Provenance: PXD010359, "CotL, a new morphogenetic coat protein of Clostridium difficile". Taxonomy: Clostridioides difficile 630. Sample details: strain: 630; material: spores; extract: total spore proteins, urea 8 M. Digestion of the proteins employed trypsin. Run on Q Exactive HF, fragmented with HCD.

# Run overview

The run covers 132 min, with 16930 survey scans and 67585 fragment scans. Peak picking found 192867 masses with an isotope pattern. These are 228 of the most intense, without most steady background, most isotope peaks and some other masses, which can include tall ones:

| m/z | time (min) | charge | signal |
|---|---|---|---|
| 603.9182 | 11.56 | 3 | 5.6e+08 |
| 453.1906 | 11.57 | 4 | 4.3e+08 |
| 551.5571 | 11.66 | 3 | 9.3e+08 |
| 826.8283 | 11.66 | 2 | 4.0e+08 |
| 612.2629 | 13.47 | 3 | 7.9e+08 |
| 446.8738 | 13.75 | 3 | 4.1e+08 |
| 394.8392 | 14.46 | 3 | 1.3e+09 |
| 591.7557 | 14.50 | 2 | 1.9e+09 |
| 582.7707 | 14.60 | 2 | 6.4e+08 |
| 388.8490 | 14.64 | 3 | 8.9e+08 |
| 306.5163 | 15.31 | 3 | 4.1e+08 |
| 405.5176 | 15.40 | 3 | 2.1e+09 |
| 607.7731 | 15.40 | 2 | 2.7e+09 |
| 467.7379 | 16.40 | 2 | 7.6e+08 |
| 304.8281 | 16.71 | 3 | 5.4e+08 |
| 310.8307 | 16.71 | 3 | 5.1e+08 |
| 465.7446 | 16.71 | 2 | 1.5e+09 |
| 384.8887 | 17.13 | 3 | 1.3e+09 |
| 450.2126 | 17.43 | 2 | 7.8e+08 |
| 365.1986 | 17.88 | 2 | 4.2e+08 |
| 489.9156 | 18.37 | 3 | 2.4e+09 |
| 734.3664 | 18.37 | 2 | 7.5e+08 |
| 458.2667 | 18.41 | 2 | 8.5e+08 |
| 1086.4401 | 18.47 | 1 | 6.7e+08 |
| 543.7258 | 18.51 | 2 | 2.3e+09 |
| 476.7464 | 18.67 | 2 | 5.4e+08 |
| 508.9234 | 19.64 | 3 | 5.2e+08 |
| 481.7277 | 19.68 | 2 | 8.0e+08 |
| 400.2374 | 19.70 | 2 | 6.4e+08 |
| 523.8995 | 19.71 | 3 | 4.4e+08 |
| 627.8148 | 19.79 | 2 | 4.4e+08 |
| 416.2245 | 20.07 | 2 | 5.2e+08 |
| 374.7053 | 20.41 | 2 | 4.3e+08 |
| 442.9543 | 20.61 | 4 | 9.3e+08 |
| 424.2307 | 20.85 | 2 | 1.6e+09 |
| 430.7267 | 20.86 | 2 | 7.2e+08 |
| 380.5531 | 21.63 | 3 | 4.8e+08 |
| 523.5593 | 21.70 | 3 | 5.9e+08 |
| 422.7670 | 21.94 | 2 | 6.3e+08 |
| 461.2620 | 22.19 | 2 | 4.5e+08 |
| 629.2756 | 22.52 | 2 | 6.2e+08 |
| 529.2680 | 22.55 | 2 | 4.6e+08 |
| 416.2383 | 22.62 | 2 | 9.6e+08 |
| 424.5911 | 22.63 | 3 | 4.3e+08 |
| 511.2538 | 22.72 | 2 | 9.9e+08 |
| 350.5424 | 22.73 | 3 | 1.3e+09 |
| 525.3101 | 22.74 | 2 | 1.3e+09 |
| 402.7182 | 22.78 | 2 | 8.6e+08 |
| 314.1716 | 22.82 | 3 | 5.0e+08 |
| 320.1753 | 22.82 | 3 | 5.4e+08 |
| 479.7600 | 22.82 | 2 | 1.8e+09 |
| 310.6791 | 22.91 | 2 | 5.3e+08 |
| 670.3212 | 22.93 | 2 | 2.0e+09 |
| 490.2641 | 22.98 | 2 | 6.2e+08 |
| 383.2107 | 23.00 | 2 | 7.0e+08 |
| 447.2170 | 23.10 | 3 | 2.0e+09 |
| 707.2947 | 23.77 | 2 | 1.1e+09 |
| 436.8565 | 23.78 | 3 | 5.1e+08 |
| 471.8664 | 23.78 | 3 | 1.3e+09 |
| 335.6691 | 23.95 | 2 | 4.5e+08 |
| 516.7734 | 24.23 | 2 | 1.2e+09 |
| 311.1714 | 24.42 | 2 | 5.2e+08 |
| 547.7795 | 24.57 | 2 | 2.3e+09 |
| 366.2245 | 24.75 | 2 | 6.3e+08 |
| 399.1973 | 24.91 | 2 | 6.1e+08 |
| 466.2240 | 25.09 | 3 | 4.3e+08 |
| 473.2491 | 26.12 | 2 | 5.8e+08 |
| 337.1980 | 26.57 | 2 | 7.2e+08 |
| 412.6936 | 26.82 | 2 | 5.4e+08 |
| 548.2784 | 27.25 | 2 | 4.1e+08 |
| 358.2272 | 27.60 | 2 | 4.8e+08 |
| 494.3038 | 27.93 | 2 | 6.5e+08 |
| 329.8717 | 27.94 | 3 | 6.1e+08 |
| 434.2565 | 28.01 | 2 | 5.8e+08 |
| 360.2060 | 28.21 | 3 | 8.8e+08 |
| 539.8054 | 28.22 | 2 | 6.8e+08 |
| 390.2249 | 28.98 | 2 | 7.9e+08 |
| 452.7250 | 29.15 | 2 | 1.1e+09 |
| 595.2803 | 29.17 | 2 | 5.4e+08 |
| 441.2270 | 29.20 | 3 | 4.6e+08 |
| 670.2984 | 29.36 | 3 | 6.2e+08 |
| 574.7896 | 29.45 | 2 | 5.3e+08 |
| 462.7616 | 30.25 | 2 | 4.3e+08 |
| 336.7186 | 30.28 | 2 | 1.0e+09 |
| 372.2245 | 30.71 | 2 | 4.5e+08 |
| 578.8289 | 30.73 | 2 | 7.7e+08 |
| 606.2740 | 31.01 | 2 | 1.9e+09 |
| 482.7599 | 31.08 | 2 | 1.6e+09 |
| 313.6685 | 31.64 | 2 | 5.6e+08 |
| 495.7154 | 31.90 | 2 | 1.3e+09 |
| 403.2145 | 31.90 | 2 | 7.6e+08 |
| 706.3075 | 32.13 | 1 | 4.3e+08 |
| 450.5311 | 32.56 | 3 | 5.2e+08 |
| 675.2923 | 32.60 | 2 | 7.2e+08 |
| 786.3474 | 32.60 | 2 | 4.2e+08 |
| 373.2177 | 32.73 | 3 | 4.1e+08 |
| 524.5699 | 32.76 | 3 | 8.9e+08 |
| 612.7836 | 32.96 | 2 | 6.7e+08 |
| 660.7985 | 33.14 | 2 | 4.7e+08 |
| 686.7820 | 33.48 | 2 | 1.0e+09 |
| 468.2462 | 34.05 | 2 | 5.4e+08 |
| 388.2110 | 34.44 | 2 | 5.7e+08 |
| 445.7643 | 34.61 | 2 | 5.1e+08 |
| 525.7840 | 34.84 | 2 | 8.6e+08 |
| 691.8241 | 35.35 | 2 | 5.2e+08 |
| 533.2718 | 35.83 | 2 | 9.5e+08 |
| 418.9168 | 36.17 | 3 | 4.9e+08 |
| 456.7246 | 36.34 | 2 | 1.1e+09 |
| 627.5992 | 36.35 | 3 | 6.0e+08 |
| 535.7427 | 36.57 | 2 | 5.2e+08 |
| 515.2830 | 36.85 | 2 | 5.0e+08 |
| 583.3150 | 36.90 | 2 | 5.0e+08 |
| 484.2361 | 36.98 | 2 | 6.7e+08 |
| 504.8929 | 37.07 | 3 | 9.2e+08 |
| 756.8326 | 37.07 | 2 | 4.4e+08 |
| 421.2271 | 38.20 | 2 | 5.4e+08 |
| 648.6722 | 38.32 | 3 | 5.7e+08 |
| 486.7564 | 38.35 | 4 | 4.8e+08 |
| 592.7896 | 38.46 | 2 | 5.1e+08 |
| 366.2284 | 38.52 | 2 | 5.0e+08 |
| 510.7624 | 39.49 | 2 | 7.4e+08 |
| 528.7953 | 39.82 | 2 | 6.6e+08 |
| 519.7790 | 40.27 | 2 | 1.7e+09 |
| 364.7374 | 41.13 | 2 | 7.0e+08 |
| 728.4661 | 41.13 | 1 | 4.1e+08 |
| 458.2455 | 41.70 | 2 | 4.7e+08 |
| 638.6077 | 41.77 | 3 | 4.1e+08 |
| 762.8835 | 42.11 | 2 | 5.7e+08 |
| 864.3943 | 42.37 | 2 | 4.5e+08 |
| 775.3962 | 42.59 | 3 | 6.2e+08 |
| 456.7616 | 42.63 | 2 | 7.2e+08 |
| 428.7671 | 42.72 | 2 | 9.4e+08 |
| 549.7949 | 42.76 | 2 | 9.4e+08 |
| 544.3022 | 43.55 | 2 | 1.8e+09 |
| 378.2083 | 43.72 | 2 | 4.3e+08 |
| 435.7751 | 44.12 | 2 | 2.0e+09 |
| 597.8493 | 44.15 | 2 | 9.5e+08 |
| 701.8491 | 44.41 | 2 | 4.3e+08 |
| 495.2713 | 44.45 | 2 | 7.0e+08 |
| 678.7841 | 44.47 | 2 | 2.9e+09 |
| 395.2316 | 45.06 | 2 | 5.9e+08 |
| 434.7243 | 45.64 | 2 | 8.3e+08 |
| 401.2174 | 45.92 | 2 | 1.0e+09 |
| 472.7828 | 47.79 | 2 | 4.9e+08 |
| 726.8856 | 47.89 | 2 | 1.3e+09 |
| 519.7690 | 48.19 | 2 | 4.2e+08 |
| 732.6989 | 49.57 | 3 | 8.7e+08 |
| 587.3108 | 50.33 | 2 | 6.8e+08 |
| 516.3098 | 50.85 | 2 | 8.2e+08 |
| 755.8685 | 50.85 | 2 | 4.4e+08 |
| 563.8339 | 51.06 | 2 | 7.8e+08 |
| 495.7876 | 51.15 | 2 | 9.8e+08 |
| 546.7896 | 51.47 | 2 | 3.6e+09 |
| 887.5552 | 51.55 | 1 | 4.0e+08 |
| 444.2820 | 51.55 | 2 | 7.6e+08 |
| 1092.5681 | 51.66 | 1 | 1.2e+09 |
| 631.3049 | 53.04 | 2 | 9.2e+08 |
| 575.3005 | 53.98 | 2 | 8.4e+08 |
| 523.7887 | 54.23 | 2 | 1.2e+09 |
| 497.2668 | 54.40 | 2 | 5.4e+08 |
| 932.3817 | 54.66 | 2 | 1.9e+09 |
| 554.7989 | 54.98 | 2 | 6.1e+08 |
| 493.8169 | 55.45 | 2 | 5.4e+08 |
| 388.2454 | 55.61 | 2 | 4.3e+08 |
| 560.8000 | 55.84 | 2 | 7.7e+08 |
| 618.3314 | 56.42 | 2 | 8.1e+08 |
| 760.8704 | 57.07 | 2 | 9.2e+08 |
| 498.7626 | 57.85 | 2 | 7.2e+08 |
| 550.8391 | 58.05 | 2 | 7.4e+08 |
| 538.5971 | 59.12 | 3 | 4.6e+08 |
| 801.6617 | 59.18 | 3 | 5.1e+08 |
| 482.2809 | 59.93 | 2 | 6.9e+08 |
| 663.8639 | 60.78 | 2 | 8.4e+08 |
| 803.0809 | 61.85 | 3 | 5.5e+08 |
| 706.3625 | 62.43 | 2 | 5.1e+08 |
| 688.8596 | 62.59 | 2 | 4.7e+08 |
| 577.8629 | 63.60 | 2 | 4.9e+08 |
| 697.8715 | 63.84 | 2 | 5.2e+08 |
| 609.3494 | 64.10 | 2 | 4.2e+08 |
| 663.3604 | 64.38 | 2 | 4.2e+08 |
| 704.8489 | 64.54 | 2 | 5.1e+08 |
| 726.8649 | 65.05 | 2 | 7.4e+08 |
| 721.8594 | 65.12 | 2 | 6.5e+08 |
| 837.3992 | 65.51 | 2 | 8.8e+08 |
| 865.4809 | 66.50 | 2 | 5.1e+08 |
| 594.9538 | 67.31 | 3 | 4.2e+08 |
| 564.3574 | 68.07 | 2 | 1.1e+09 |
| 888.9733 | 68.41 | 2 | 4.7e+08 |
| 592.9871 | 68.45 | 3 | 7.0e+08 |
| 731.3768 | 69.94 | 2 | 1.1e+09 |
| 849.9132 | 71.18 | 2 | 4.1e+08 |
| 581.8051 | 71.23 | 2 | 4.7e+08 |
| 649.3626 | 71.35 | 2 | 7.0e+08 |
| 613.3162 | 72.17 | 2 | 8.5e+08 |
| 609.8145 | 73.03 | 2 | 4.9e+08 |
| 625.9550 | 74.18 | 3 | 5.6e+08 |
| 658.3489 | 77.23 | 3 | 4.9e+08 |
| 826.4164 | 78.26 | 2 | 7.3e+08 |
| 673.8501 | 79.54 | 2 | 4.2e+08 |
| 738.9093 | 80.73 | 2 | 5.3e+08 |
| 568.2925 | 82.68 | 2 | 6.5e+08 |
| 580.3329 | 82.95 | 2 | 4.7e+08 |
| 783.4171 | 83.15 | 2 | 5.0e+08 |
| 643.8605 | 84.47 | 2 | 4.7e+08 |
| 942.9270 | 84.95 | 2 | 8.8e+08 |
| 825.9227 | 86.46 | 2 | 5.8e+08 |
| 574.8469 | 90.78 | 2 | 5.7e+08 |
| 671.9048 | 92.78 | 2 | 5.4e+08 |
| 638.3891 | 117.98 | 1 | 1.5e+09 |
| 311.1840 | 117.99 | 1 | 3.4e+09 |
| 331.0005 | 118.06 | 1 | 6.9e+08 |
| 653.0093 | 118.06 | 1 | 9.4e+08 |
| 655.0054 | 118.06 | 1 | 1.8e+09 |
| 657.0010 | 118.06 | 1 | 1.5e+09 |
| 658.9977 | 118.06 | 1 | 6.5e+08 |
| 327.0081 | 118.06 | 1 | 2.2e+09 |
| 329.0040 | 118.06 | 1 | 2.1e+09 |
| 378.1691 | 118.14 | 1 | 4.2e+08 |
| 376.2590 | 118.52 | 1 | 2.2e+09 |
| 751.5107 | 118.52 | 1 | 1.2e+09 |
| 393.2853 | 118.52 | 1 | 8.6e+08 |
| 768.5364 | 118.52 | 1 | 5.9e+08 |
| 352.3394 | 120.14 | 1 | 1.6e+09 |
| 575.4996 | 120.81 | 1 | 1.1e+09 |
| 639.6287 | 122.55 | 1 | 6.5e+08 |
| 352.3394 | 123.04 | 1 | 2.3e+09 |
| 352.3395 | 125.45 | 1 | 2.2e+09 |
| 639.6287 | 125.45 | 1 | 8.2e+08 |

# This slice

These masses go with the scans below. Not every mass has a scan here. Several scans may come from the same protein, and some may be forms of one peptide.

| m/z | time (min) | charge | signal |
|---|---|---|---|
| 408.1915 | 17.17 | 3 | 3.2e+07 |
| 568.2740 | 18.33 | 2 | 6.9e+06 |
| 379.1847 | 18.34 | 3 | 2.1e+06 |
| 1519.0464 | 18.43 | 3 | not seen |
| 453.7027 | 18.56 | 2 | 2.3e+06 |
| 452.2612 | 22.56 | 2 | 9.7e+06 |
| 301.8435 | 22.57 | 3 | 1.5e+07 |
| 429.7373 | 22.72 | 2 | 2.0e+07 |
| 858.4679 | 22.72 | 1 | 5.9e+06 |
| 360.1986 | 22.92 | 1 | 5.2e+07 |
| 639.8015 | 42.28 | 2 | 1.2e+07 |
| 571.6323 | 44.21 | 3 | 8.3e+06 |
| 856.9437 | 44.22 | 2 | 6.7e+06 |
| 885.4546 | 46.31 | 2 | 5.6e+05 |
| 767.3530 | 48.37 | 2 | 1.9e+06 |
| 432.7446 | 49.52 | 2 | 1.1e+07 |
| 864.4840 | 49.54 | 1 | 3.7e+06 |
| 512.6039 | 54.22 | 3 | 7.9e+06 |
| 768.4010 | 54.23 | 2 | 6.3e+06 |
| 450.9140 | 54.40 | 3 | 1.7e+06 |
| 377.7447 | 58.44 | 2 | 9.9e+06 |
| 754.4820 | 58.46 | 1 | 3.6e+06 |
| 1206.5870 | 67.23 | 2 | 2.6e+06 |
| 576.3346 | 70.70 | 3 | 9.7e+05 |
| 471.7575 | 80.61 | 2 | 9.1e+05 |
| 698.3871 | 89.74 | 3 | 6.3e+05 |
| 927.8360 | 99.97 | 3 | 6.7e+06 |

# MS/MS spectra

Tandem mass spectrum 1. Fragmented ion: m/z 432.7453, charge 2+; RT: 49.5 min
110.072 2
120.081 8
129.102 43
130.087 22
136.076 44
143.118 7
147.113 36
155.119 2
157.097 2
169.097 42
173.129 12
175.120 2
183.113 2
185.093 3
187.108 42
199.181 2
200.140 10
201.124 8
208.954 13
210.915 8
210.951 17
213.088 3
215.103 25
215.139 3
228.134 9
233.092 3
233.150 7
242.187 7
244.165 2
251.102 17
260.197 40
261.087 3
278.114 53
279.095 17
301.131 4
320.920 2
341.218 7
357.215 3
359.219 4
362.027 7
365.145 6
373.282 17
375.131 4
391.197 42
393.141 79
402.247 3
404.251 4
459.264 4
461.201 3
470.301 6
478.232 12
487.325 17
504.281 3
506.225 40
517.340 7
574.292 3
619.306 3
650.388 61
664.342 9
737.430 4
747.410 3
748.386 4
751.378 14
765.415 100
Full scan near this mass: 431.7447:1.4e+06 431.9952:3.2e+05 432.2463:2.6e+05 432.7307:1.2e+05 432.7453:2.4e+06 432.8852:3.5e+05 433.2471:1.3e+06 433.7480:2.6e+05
Fragment annotation: 147.113: y1 +K | 260.197: y2 +L | 373.282: y3 +L | 487.325: y4 +N | 244.165: y4++ | 650.388: y5 +Y | 765.415: y6 +D | 215.103: b2 +VD | 129.102: y1-H2O | 130.087: y1-NH3 | 242.187: y2-H2O | 470.301: y4-NH3 | 747.410: y6-H2O | 748.386: y6-NH3 | 187.108: a2 | 200.140: internal-NL-CO | 228.134: internal-NL | 278.114: internal-YN | 341.218: internal-NLL | 391.197: internal-YNL | 393.141: internal-DYN | 504.281: internal-YNLL | 506.225: internal-DYNL | 136.076: imm Y
Shortlist: {"VDYNLLK": 0.99}
Source protein: Formate--tetrahydrofolate ligase (fhs, Q189R2)

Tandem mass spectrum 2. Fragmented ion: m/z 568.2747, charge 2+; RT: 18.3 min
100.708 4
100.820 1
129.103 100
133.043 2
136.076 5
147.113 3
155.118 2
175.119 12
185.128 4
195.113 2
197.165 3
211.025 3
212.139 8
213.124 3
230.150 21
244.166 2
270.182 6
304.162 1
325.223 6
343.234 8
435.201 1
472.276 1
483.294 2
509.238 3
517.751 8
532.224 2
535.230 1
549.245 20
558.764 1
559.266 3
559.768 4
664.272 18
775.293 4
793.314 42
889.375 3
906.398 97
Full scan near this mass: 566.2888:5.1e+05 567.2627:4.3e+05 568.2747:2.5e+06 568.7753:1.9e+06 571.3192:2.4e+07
Fragment annotation: 175.119: y1 +R | 304.162: y2 +E | 435.201: y3 +M | 549.245: y4 +N | 664.272: y5 +D | 793.314: y6 +E | 906.398: y7 +L | 517.751: y8++ +K | 230.150: b2 +TK | 343.234: b3 +L | 472.276: b4 +E | 532.224: y4-NH3 | 889.375: y7-NH3 | 509.238: y8-NH3++ | 212.139: b2-H2O | 213.124: b2-NH3 | 325.223: b3-H2O | 559.266: precursor-H2O++ | 559.768: precursor-H2O++ M+1
Shortlist: {"TKLEDNMER": 0.99}
Source protein: Transmembrane protein (CD630_10631, Q18AR2)

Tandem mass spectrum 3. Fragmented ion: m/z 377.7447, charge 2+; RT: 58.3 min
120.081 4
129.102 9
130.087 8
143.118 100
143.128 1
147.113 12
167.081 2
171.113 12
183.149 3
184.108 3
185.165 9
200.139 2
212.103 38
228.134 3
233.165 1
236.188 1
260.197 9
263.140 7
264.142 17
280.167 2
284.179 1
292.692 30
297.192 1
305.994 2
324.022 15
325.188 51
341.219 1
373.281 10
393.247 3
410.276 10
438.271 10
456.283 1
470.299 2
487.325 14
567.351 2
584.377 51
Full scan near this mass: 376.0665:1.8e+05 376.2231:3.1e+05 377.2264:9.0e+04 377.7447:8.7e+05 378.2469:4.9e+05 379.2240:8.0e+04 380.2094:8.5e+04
Fragment annotation: 147.113: y1 +K | 260.197: y2 +L | 373.281: y3 +L | 487.325: y4 +N | 584.377: y5 +P | 292.692: y5++ | 171.113: b2 +GL | 129.102: y1-H2O | 130.087: y1-NH3 | 470.299: y4-NH3 | 567.351: y5-NH3 | 284.179: y5-NH3++ | 143.118: a2 | 184.108: internal-PN-CO | 200.139: internal-NL-CO | 212.103: internal-PN | 228.134: internal-NL | 325.188: internal-LPN | 341.219: internal-NLL | 438.271: internal-LPNL
Shortlist: {"GLPNLLK": 0.85}
Source protein: Formate--tetrahydrofolate ligase (fhs, Q189R2)

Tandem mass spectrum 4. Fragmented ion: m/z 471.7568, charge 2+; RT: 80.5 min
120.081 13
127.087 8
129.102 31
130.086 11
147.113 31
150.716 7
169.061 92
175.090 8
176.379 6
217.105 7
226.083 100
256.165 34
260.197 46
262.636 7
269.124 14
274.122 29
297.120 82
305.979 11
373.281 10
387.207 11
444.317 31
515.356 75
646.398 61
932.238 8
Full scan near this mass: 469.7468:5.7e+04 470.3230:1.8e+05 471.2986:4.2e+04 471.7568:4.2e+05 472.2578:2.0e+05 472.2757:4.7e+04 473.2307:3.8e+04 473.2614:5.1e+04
Fragment annotation: 147.113: y1 +K | 260.197: y2 +L | 373.281: y3 +L | 444.317: y4 +A | 515.356: y5 +A | 646.398: y6 +M | 169.061: b2 +AN(-17.03) | 226.083: b3 +G | 297.120: b4 +A | 129.102: y1-H2O | 130.086: y1-NH3 | 269.124: a4 | 256.165: internal-AAL | 274.122: internal-AMA | 387.207: internal-MAAL
Shortlist: {"AN(-17.03)GAMAALLK": 0.75}
Source protein: Formate--tetrahydrofolate ligase (fhs, Q189R2), if the peptide is right

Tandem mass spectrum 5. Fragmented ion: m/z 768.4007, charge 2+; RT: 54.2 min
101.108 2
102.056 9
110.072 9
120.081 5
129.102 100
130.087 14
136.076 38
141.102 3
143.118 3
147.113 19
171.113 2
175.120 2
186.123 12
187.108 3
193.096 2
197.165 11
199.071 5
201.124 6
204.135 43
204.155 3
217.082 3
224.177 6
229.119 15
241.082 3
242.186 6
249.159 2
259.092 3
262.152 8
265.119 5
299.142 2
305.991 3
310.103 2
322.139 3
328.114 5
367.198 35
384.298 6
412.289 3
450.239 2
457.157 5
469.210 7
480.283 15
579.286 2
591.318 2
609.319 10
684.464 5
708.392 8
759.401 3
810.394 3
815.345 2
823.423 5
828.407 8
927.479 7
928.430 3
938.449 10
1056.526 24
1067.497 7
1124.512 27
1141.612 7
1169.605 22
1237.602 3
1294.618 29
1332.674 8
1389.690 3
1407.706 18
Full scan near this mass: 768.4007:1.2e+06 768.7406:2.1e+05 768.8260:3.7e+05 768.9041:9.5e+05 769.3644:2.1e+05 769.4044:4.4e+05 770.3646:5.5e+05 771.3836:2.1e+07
Fragment annotation: 147.113: y1 +K | 204.135: y2 +G | 367.198: y3 +Y | 480.283: y4 +L | 609.319: y5 +E | 708.392: y6 +V | 823.423: y7 +D | 938.449: y8 +D | 1067.497: y9 +E | 1124.512: y10 +G | 1237.602: y11 +L | 1294.618: y12 +G | 1407.706: y13 +L | 242.186: b2 +KL | 412.289: b4 +GL | 828.407: b8 | 927.479: b9 +V | 1056.526: b10 +E | 1169.605: b11 +L | 1332.674: b12 +Y | 1389.690: b13 +G | 129.102: y1-H2O | 130.087: y1-NH3 | 186.123: y2-H2O | 187.108: y2-NH3 | 591.318: y5-H2O | 224.177: b2-H2O | 810.394: b8-H2O | 101.108: a1 | 384.298: a4 | 1141.612: a11 | 759.401: precursor-H2O++ | 143.118: internal-LG-CO | 171.113: internal-LG | 201.124: internal-VE-CO | 229.119: internal-VE | 102.056: imm E | 136.076: imm Y
Shortlist: {"KLGLGEDDVELYGK": 0.99}
Source protein: Formate--tetrahydrofolate ligase (fhs, Q189R2)

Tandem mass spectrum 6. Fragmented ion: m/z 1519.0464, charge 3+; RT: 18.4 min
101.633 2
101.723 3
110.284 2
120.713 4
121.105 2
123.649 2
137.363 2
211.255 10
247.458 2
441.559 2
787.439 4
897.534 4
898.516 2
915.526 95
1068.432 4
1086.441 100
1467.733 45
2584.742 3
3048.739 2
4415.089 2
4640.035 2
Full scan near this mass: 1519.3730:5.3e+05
Fragment annotation: nothing assigned
Shortlist: not identified

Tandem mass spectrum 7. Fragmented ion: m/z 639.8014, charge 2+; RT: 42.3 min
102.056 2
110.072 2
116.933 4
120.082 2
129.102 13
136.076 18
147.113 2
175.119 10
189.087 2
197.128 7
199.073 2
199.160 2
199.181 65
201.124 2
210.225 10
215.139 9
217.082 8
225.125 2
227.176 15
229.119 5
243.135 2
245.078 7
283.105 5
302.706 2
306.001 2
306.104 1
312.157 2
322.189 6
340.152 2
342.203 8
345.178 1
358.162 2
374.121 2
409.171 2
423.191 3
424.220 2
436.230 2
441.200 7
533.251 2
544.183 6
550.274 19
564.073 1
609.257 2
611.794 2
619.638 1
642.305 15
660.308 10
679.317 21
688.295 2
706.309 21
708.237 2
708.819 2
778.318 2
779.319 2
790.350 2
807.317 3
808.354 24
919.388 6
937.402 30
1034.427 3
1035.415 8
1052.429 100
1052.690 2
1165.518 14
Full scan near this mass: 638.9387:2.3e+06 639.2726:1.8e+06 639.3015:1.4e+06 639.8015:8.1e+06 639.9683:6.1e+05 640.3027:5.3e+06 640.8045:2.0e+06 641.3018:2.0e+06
Fragment annotation: 175.119: y1 +R | 322.189: y2 +F | 436.230: y3 +N | 550.274: y4 +N | 679.317: y5 +E | 808.354: y6 +E | 937.402: y7 +E | 1052.429: y8 +D | 1165.518: y9 +L | 227.176: b2 +LL | 342.203: b3 +D | 533.251: y4-NH3 | 790.350: y6-H2O | 919.388: y7-H2O | 1034.427: y8-H2O | 199.181: a2 | 201.124: internal-LD-CO | 217.082: internal-DE-CO | 229.119: internal-LD | 245.078: internal-DE | 340.152: internal-LDE-H2O | 358.162: internal-LDE | 374.121: internal-DEE | 102.056: imm E | 120.082: imm F
Shortlist: {"LLDEEENNFR": 0.99}
Source protein: Formate--tetrahydrofolate ligase (fhs, Q189R2)

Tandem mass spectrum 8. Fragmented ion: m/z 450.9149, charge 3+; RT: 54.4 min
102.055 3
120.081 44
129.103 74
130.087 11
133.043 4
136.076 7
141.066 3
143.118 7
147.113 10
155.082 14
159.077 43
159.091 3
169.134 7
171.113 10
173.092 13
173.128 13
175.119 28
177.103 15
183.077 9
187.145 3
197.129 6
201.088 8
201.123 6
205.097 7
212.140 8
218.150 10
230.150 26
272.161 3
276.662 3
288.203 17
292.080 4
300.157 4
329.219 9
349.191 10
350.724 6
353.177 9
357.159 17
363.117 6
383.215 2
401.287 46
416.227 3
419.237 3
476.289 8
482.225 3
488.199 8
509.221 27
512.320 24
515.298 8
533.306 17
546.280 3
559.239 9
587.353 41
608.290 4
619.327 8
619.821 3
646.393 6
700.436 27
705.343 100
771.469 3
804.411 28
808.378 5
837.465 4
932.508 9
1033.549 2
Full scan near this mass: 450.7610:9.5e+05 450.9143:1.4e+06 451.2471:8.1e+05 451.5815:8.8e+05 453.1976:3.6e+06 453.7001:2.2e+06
Fragment annotation: 147.113: y1 +K | 218.150: y2 +A | 349.191: y3 +M | 509.221: y4 +C(+57.02) | 608.290: y5 +V | 705.343: y6 +P | 353.177: y6++ | 804.411: y7 +V | 932.508: y8 +K | 1033.549: y9 +T | 619.327: y11++ +GF | 171.113: b2 +LG | 646.393: b6 | 129.103: y1-H2O | 130.087: y1-NH3 | 201.123: y2-NH3 | 143.118: a2 | 329.219: internal-TKV | 357.159: internal-PVC(+57.02) | 363.117: internal-C(+57.02)MA | 476.289: internal-FTKV | 488.199: internal-PVC(+57.02)M | 559.239: internal-PVC(+57.02)MA | 120.081: imm F | 133.043: imm C(cam)
Shortlist: {"LGFTKVPVC(+57.02)MAK": 0.99}
Source protein: Formate--tetrahydrofolate ligase (fhs, Q189R2)

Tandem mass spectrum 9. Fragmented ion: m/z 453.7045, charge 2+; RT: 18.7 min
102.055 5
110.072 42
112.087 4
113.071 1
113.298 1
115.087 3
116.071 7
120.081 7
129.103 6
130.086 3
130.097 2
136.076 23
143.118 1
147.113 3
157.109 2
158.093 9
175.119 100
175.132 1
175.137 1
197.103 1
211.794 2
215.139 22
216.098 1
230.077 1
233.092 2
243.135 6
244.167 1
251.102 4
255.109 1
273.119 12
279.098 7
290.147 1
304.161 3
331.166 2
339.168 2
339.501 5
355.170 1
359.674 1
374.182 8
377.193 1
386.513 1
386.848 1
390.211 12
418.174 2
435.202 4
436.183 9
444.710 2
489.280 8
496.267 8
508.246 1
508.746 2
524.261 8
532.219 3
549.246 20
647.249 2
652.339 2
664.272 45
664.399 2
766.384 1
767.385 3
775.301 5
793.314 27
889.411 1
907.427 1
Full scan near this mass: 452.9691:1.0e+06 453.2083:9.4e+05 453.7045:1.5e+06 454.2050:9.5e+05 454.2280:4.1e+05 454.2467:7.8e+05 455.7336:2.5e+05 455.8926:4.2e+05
Relative to scan 2, this peptide measures about 229.14 Da lighter. The peaks in common include scan 2's y1, y2, y3, y4, y5 and y6. Shifted by that mass: that scan's b4 to 243.135 (b2 here).
Fragment annotation: 175.119: y1 +R | 304.161: y2 +E | 435.202: y3 +M | 549.246: y4 +N | 664.272: y5 +D | 793.314: y6 +E | 243.135: b2 +LE | 157.109: y1-H2O | 158.093: y1-NH3 | 418.174: y3-NH3 | 532.219: y4-NH3 | 647.249: y5-NH3 | 775.301: y6-H2O | 215.139: a2 | 230.077: internal-DN | 102.055: imm E | 112.087: imm R-NH3
Shortlist: {"LEDNMER": 0.99}
Source protein: Transmembrane protein (CD630_10631, Q18AR2)
Probable co-eluting peptide: RYGFHGTSHNYVSQR/4 at m/z 452.97, with 377.193: b3 | 390.211: y3 | 489.280: y4 | 524.261: b4 | 652.339: y5 | 766.384: y6

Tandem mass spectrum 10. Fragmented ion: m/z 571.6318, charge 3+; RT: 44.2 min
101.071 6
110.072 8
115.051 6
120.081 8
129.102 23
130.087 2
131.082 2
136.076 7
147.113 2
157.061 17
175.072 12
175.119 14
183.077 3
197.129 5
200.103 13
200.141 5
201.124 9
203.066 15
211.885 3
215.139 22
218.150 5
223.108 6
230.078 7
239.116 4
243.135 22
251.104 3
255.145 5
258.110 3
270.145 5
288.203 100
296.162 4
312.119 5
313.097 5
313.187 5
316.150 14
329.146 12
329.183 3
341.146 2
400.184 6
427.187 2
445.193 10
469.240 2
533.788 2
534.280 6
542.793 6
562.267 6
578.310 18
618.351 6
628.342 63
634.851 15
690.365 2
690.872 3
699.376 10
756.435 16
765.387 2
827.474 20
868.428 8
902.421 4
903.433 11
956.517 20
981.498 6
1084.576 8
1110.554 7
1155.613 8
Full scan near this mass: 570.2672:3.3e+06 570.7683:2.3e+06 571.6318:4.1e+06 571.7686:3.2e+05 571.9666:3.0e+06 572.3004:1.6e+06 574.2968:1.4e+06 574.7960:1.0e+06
Fragment annotation: 175.119: y1 +R | 288.203: y2 +I | 628.342: y5 +PQD | 756.435: y6 +K | 827.474: y7 +A | 956.517: y8 +E | 1084.576: y9 +Q | 542.793: y9++ | 1155.613: y10 +A | 578.310: y10++ | 634.851: y11++ +I | 699.376: y12++ +E | 203.066: b2 +SD | 316.150: b3 +I | 445.193: b4 +E | 533.788: y9-H2O++ | 690.365: y12-H2O++ | 427.187: b4-H2O | 175.072: a2 | 200.103: internal-AQ | 200.141: internal-AK | 215.139: internal-IE-CO | 243.135: internal-IE | 258.110: internal-QE | 313.187: internal-IAQ | 329.146: internal-AQE | 329.183: internal-EAK | 341.146: internal-PQD | 400.184: internal-AQEA | 469.240: internal-KPQD | 101.071: imm Q | 690.872: y12-H2O++ M+1
Shortlist: {"SDIEIAQEAKPQDIR": 0.99}
Source protein: Formate--tetrahydrofolate ligase (fhs, Q189R2)

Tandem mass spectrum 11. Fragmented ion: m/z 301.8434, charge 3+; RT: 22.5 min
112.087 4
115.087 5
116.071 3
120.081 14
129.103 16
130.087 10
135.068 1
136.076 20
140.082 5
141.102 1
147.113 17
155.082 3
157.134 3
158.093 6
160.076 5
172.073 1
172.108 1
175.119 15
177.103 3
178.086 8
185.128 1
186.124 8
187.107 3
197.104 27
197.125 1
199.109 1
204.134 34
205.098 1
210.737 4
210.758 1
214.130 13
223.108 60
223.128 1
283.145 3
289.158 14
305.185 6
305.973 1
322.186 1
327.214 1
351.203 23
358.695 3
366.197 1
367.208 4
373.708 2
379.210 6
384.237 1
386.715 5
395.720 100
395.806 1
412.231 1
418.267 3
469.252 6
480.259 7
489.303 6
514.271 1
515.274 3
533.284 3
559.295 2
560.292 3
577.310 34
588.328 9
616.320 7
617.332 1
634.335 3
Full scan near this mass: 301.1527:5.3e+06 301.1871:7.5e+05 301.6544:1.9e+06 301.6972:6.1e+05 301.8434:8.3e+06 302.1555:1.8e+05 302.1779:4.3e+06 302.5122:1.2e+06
Fragment annotation: 175.119: y1 +R | 322.186: y2 +F | 379.210: y3 +G | 480.259: y4 +T | 577.310: y5 +P | 289.158: y5++ | 367.208: y6++ +R | 395.720: y7++ +G | 327.214: b3 +LGR | 158.093: y1-NH3 | 559.295: y5-H2O | 358.695: y6-NH3++ | 386.715: y7-H2O++ | 412.231: internal-GRPT | 112.087: imm R-NH3 | 120.081: imm F
Shortlist: {"LGRPTGFR": 0.99}
Source protein: Formate--tetrahydrofolate ligase (fhs, Q189R2)

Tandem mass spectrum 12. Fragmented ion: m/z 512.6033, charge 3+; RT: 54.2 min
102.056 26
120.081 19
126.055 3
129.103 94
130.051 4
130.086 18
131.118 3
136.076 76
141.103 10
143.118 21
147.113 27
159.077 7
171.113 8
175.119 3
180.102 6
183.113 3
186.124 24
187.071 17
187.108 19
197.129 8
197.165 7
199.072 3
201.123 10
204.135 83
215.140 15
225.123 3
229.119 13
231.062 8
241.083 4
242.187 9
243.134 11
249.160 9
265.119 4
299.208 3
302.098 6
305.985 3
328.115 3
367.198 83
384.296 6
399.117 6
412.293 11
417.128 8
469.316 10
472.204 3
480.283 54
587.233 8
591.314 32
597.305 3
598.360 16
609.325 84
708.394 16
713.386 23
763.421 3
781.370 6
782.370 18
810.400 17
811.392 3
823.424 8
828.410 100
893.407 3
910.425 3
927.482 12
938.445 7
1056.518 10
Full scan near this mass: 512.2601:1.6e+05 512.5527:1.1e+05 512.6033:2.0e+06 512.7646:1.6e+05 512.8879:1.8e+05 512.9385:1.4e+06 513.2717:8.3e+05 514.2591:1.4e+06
The same neutral mass as scan 5, in a different charge state and at about the same time. Recurring here: scan 5's y1, y2, y3, y4, y5, y6, y7 and y8.
Fragment annotation: 147.113: y1 +K | 204.135: y2 +G | 367.198: y3 +Y | 480.283: y4 +L | 609.325: y5 +E | 708.394: y6 +V | 823.424: y7 +D | 938.445: y8 +D | 242.187: b2 +KL | 299.208: b3 +G | 412.293: b4 +L | 469.316: b5 +G | 598.360: b6 +E | 713.386: b7 +D | 828.410: b8 +D | 927.482: b9 +V | 1056.518: b10 +E | 129.103: y1-H2O | 130.086: y1-NH3 | 186.124: y2-H2O | 187.108: y2-NH3 | 591.314: y5-H2O | 141.103: b3-H2O++ | 810.400: b8-H2O | 811.392: b8-NH3 | 384.296: a4 | 143.118: internal-LG-CO | 159.077: internal-GE-CO | 171.113: internal-LG | 187.071: internal-GE | 201.123: internal-VE-CO | 215.140: internal-EL-CO | 225.123: internal-EL-H2O | 229.119: internal-VE | 231.062: internal-DD | 243.134: internal-EL | 302.098: internal-GED | 417.128: internal-GEDD | 102.056: imm E | 136.076: imm Y
Shortlist: {"KLGLGEDDVELYGK": 0.99}
Source protein: Formate--tetrahydrofolate ligase (fhs, Q189R2)

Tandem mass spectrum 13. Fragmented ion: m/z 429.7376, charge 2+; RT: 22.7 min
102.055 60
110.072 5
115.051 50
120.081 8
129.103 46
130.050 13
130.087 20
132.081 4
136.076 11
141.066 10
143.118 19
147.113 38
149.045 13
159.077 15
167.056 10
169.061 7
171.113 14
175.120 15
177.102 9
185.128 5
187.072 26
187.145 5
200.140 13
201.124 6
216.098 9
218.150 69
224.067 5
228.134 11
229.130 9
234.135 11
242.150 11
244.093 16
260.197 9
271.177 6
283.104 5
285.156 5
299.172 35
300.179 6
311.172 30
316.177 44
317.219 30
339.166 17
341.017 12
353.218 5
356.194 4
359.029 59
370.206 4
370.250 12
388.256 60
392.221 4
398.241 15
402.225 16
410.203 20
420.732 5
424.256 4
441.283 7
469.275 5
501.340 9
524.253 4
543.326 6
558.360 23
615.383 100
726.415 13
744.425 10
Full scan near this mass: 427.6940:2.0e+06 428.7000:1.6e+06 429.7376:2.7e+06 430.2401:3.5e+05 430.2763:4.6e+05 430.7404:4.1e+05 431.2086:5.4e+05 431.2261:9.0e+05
Fragment annotation: 147.113: y1 +K | 218.150: y2 +A | 317.219: y3 +V | 388.256: y4 +A | 501.340: y5 +I | 558.360: y6 +G | 615.383: y7 +G | 744.425: y8 +E | 115.051: b2 +GG | 244.093: b3 +E | 129.103: y1-H2O | 130.087: y1-NH3 | 200.140: y2-H2O | 201.124: y2-NH3 | 726.415: y8-H2O | 392.221: y9-H2O++ | 283.104: b4-H2O | 216.098: a3 | 420.732: precursor-H2O++ | 143.118: internal-GI-CO | 159.077: internal-GE-CO | 169.061: internal-GE-H2O | 171.113: internal-GI | 185.128: internal-IA | 187.072: internal-GE | 228.134: internal-GGI | 242.150: internal-GIA | 299.172: internal-GGIA | 102.055: imm E
Shortlist: {"GGEGGIAVAK": 0.99}
Source protein: Formate--tetrahydrofolate ligase (fhs, Q189R2)

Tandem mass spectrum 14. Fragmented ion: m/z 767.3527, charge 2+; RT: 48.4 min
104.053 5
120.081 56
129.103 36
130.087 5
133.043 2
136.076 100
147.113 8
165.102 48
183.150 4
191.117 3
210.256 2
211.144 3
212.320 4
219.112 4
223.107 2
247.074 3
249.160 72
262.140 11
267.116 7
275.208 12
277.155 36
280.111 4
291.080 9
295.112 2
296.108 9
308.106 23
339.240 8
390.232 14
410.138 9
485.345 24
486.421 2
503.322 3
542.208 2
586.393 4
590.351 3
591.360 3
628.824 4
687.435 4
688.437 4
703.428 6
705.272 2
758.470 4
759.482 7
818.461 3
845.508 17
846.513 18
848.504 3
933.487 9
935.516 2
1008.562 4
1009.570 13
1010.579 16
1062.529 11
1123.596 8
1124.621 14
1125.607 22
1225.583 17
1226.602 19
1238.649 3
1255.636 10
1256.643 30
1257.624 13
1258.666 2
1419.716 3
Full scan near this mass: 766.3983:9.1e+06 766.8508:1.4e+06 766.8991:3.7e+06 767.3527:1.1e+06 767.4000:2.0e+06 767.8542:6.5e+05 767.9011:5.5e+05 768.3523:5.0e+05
Fragment annotation: 147.113: y1 +K | 262.140: y2 +D | 390.232: y3 +K | 503.322: y4 +I | 590.351: y5 +S | 703.428: y6 +L | 818.461: y7 +D | 933.487: y8 +D | 1062.529: y9 +E | 1225.583: y10 +Y | 308.106: b2 +FC(+57.02) | 129.103: y1-H2O | 130.087: y1-NH3 | 280.111: a2 | 120.081: imm F | 133.043: imm C(cam) | 136.076: imm Y
Shortlist: {"FC(+57.02)YEDDLSIKDK with an M+1 precursor": 0.99}
Source protein: Formate--tetrahydrofolate ligase (fhs, Q189R2)

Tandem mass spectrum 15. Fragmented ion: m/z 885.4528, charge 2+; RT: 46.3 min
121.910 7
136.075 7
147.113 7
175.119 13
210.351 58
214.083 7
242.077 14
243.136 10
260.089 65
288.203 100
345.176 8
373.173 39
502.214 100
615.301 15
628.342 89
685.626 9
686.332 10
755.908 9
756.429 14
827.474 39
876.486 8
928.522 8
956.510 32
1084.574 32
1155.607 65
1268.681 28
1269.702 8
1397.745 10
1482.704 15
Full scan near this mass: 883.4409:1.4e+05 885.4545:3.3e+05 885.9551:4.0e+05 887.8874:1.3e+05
Against scan 10, this peptide measures about 57.02 Da heavier. Recurring here: scan 10's y1, y2, y5, y6, y7, y8, y9 and y10. Shifted by that mass: scan 10's b2 to 260.089, b3 to 373.173, b4 to 502.214.
Fragment annotation: 175.119: y1 +R | 288.203: y2 +I | 628.342: y5 +PQD | 756.429: y6 +K | 827.474: y7 +A | 956.510: y8 +E | 1084.574: y9 +Q | 1155.607: y10 +A | 1268.681: y11 +I | 1397.745: y12 +E | 755.908: y13++ +I | 260.089: b2 +(+57.02)-SD | 373.173: b3 +I | 502.214: b4 +E | 615.301: b5 +I | 686.332: b6 +A | 1482.704: b13 | 242.077: b2-H2O | 345.176: a3 | 243.136: internal-IE
Shortlist: {"(+57.02)-SDIEIAQEAKPQDIR": 0.75}
Source protein: Formate--tetrahydrofolate ligase (fhs, Q189R2), if the peptide is right

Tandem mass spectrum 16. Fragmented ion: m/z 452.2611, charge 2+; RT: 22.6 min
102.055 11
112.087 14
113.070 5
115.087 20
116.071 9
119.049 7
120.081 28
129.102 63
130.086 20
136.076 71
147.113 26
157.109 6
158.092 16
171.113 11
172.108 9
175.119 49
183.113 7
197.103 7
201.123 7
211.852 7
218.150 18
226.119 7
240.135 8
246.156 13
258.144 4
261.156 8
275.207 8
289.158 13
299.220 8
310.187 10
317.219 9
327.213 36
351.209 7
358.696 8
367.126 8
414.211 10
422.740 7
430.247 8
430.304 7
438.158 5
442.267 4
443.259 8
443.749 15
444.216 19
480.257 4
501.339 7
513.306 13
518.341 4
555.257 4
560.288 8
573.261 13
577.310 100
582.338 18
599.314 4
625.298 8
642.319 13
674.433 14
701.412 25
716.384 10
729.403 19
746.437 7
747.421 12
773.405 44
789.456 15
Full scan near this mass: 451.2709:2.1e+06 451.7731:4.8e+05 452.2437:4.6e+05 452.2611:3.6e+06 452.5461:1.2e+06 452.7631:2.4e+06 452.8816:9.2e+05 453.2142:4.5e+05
The same neutral mass as scan 11, at another charge and at about the same time. The peaks in common include scan 11's b3, y1, y4, y5 and y5++.
Fragment annotation: 175.119: y1 +R | 480.257: y4 +TGF | 577.310: y5 +P | 289.158: y5++ | 171.113: b2 +LG | 327.213: b3 +R | 582.338: b6 +PTG | 729.403: b7 +F | 157.109: y1-H2O | 158.092: y1-NH3 | 560.288: y5-NH3 | 716.384: y6-NH3 | 358.696: y6-NH3++ | 773.405: y7-NH3 | 310.187: b3-NH3 | 299.220: a3 | 701.412: a7 | 443.259: precursor-H2O++ | 443.749: precursor-NH3++ | 112.087: imm R-NH3 | 120.081: imm F
Shortlist: {"LGRPTGFR": 0.98}
Source protein: Formate--tetrahydrofolate ligase (fhs, Q189R2)

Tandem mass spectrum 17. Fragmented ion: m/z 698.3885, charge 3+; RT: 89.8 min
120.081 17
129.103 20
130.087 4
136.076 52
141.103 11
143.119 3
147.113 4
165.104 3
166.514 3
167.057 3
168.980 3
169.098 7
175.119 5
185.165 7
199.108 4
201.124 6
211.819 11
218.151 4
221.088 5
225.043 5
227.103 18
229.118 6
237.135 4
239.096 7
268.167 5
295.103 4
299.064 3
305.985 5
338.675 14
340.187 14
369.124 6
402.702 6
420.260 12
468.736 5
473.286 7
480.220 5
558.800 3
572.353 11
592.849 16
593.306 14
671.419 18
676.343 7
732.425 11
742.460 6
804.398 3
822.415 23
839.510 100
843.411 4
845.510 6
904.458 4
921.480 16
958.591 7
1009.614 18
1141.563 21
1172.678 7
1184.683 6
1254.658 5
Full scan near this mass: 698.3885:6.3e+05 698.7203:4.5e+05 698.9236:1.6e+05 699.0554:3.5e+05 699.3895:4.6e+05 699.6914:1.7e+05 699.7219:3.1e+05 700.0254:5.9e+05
Fragment annotation: 175.119: y1 +R | 473.286: y4 +AIN | 572.353: y5 +V | 671.419: y6 +V | 742.460: y7 +A | 839.510: y8 +P | 420.260: y8++ | 1009.614: y10 +GL | 1172.678: y11 +Y | 237.135: b2 +HV | 480.220: b4 +EN | 593.306: b5 +I | 822.415: b7 +TQ | 921.480: b8 +V | 1141.563: b10 +YG | 1254.658: b11 +L | 338.675: b6-H2O++ | 804.398: b7-H2O | 402.702: b7-H2O++ | 904.458: b8-NH3 | 141.103: internal-PA-CO | 169.098: internal-PA | 201.124: internal-VE-CO | 229.118: internal-VE | 268.167: internal-GLP | 136.076: imm Y
Shortlist: {"HVENITQVYGLPAVVAINR": 0.99}
Source protein: Formate--tetrahydrofolate ligase (fhs, Q189R2)

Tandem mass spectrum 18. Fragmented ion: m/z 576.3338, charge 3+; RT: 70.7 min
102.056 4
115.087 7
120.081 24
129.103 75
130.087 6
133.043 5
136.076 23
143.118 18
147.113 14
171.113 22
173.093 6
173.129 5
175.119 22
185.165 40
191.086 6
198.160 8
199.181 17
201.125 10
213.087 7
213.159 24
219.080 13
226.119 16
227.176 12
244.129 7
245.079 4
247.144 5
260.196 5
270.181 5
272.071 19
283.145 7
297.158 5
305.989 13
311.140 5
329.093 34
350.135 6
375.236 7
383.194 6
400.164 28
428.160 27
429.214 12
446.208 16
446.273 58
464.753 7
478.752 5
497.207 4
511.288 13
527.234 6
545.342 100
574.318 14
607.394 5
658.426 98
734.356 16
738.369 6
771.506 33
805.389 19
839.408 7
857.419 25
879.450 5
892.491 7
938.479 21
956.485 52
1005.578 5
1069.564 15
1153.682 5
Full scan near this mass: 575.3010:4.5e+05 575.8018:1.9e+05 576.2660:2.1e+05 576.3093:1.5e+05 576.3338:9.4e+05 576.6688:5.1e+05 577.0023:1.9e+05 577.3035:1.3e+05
Fragment annotation: 175.119: y1 +R | 375.236: y3 +TV | 446.273: y4 +A | 545.342: y5 +V | 658.426: y6 +I | 771.506: y7 +I | 219.080: b2 +M(+15.99)A | 446.208: b4 +NL | 857.419: b8 | 429.214: b8++ | 956.485: b9 +V | 478.752: b9++ | 1069.564: b10 +I | 839.408: b8-H2O | 892.491: b9-CH4SO | 938.479: b9-H2O | 1005.578: b10-CH4SO | 191.086: a2 | 143.118: internal-AV-CO | 171.113: internal-AV | 173.093: internal-AT | 173.129: internal-TV-CO | 185.165: internal-VI-CO | 199.181: internal-II-CO | 201.125: internal-TV | 213.087: internal-PD | 213.159: internal-VI | 227.176: internal-II | 383.194: internal-PDAV
Shortlist: {"M(+15.99)ANLKPDAVIIVATVR": 0.99}
Source protein: Formate--tetrahydrofolate ligase (fhs, Q189R2)

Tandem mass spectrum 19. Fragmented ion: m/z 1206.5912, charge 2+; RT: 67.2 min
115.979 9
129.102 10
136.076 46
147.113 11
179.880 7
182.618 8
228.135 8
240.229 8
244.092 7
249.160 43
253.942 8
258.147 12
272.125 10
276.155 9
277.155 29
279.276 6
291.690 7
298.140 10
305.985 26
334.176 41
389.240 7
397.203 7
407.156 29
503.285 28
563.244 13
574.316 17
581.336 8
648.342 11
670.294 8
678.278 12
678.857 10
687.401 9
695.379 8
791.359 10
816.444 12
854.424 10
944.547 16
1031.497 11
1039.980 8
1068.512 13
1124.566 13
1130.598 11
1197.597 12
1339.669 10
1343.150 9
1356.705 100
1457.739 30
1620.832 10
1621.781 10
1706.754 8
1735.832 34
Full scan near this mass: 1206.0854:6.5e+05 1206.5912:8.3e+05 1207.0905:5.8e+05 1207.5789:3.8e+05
Fragment annotation: 147.113: y1 +K | 276.155: y2 +E | 389.240: y3 +L | 503.285: y4 +N | 574.316: y5 +A | 687.401: y6 +I | 816.444: y7 +E | 944.547: y8 +K | 1130.598: y10 +AD | 1356.705: y12 +PE | 678.857: y12++ | 1457.739: y13 +T | 1620.832: y14 +Y | 1735.832: y15 +D | 277.155: b2 +IY | 334.176: b3 +G | 791.359: b8 | 1068.512: b20++ | 129.102: y1-H2O | 258.147: y2-H2O | 1339.669: y12-NH3 | 1706.754: b16-H2O | 249.160: a2 | 228.135: internal-NL | 244.092: internal-GAD | 272.125: internal-DGV | 298.140: internal-PEA | 407.156: internal-YGAD | 136.076: imm Y
Shortlist: {"IYGADGVDYTPEADKEIANLEK with an M+1 precursor": 0.99}
Source protein: Formate--tetrahydrofolate ligase (fhs, Q189R2)

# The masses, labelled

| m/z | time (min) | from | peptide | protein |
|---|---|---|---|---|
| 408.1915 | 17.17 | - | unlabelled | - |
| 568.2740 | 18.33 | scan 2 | TKLEDNMER | Transmembrane protein (Q18AR2) |
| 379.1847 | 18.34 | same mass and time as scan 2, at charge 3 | TKLEDNMER | Transmembrane protein (Q18AR2) |
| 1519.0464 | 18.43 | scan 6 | unlabelled | - |
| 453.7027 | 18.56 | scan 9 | LEDNMER | Transmembrane protein (Q18AR2) |
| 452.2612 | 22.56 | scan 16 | LGRPTGFR | fhs |
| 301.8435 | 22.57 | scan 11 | LGRPTGFR | fhs |
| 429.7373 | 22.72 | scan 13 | GGEGGIAVAK | fhs |
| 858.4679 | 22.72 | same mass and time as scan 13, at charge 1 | GGEGGIAVAK | fhs |
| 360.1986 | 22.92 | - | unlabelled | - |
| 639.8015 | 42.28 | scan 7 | LLDEEENNFR | fhs |
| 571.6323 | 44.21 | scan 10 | SDIEIAQEAKPQDIR | fhs |
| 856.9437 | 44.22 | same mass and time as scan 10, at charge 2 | SDIEIAQEAKPQDIR | fhs |
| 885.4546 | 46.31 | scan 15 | (+57.02)-SDIEIAQEAKPQDIR (uncertain) | fhs, if the peptide is right |
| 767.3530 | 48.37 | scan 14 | FC(+57.02)YEDDLSIKDK with an M+1 precursor | fhs |
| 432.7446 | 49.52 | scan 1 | VDYNLLK | fhs |
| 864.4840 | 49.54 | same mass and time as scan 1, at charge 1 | VDYNLLK | fhs |
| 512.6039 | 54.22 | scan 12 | KLGLGEDDVELYGK | fhs |
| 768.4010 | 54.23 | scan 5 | KLGLGEDDVELYGK | fhs |
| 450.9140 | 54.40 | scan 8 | LGFTKVPVC(+57.02)MAK | fhs |
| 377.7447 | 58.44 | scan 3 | GLPNLLK | fhs |
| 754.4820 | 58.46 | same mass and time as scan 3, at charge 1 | GLPNLLK | fhs |
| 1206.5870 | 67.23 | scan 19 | IYGADGVDYTPEADKEIANLEK with an M+1 precursor | fhs |
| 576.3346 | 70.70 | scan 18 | M(+15.99)ANLKPDAVIIVATVR | fhs |
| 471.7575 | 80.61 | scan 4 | AN(-17.03)GAMAALLK (uncertain) | fhs, if the peptide is right |
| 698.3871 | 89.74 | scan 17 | HVENITQVYGLPAVVAINR | fhs |
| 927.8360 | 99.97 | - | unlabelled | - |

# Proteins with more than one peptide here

- Scans 1, 3, 5, 7, 8, 10, 11, 12, 13, 14, 16, 17, 18 and 19: 12 peptides of Formate--tetrahydrofolate ligase (fhs, Q189R2). These scans cover residues 5-19, 24-37, 42-48, 318-333, 357-382, 414-423, 428-449, 457-490 and 502-509 of its 558 residues. Scans 4 and 15 may belong here too.
- Scans 2 and 9: 2 peptides of Transmembrane protein (CD630_10631, Q18AR2). These scans cover residues 2-10 of its 68 residues.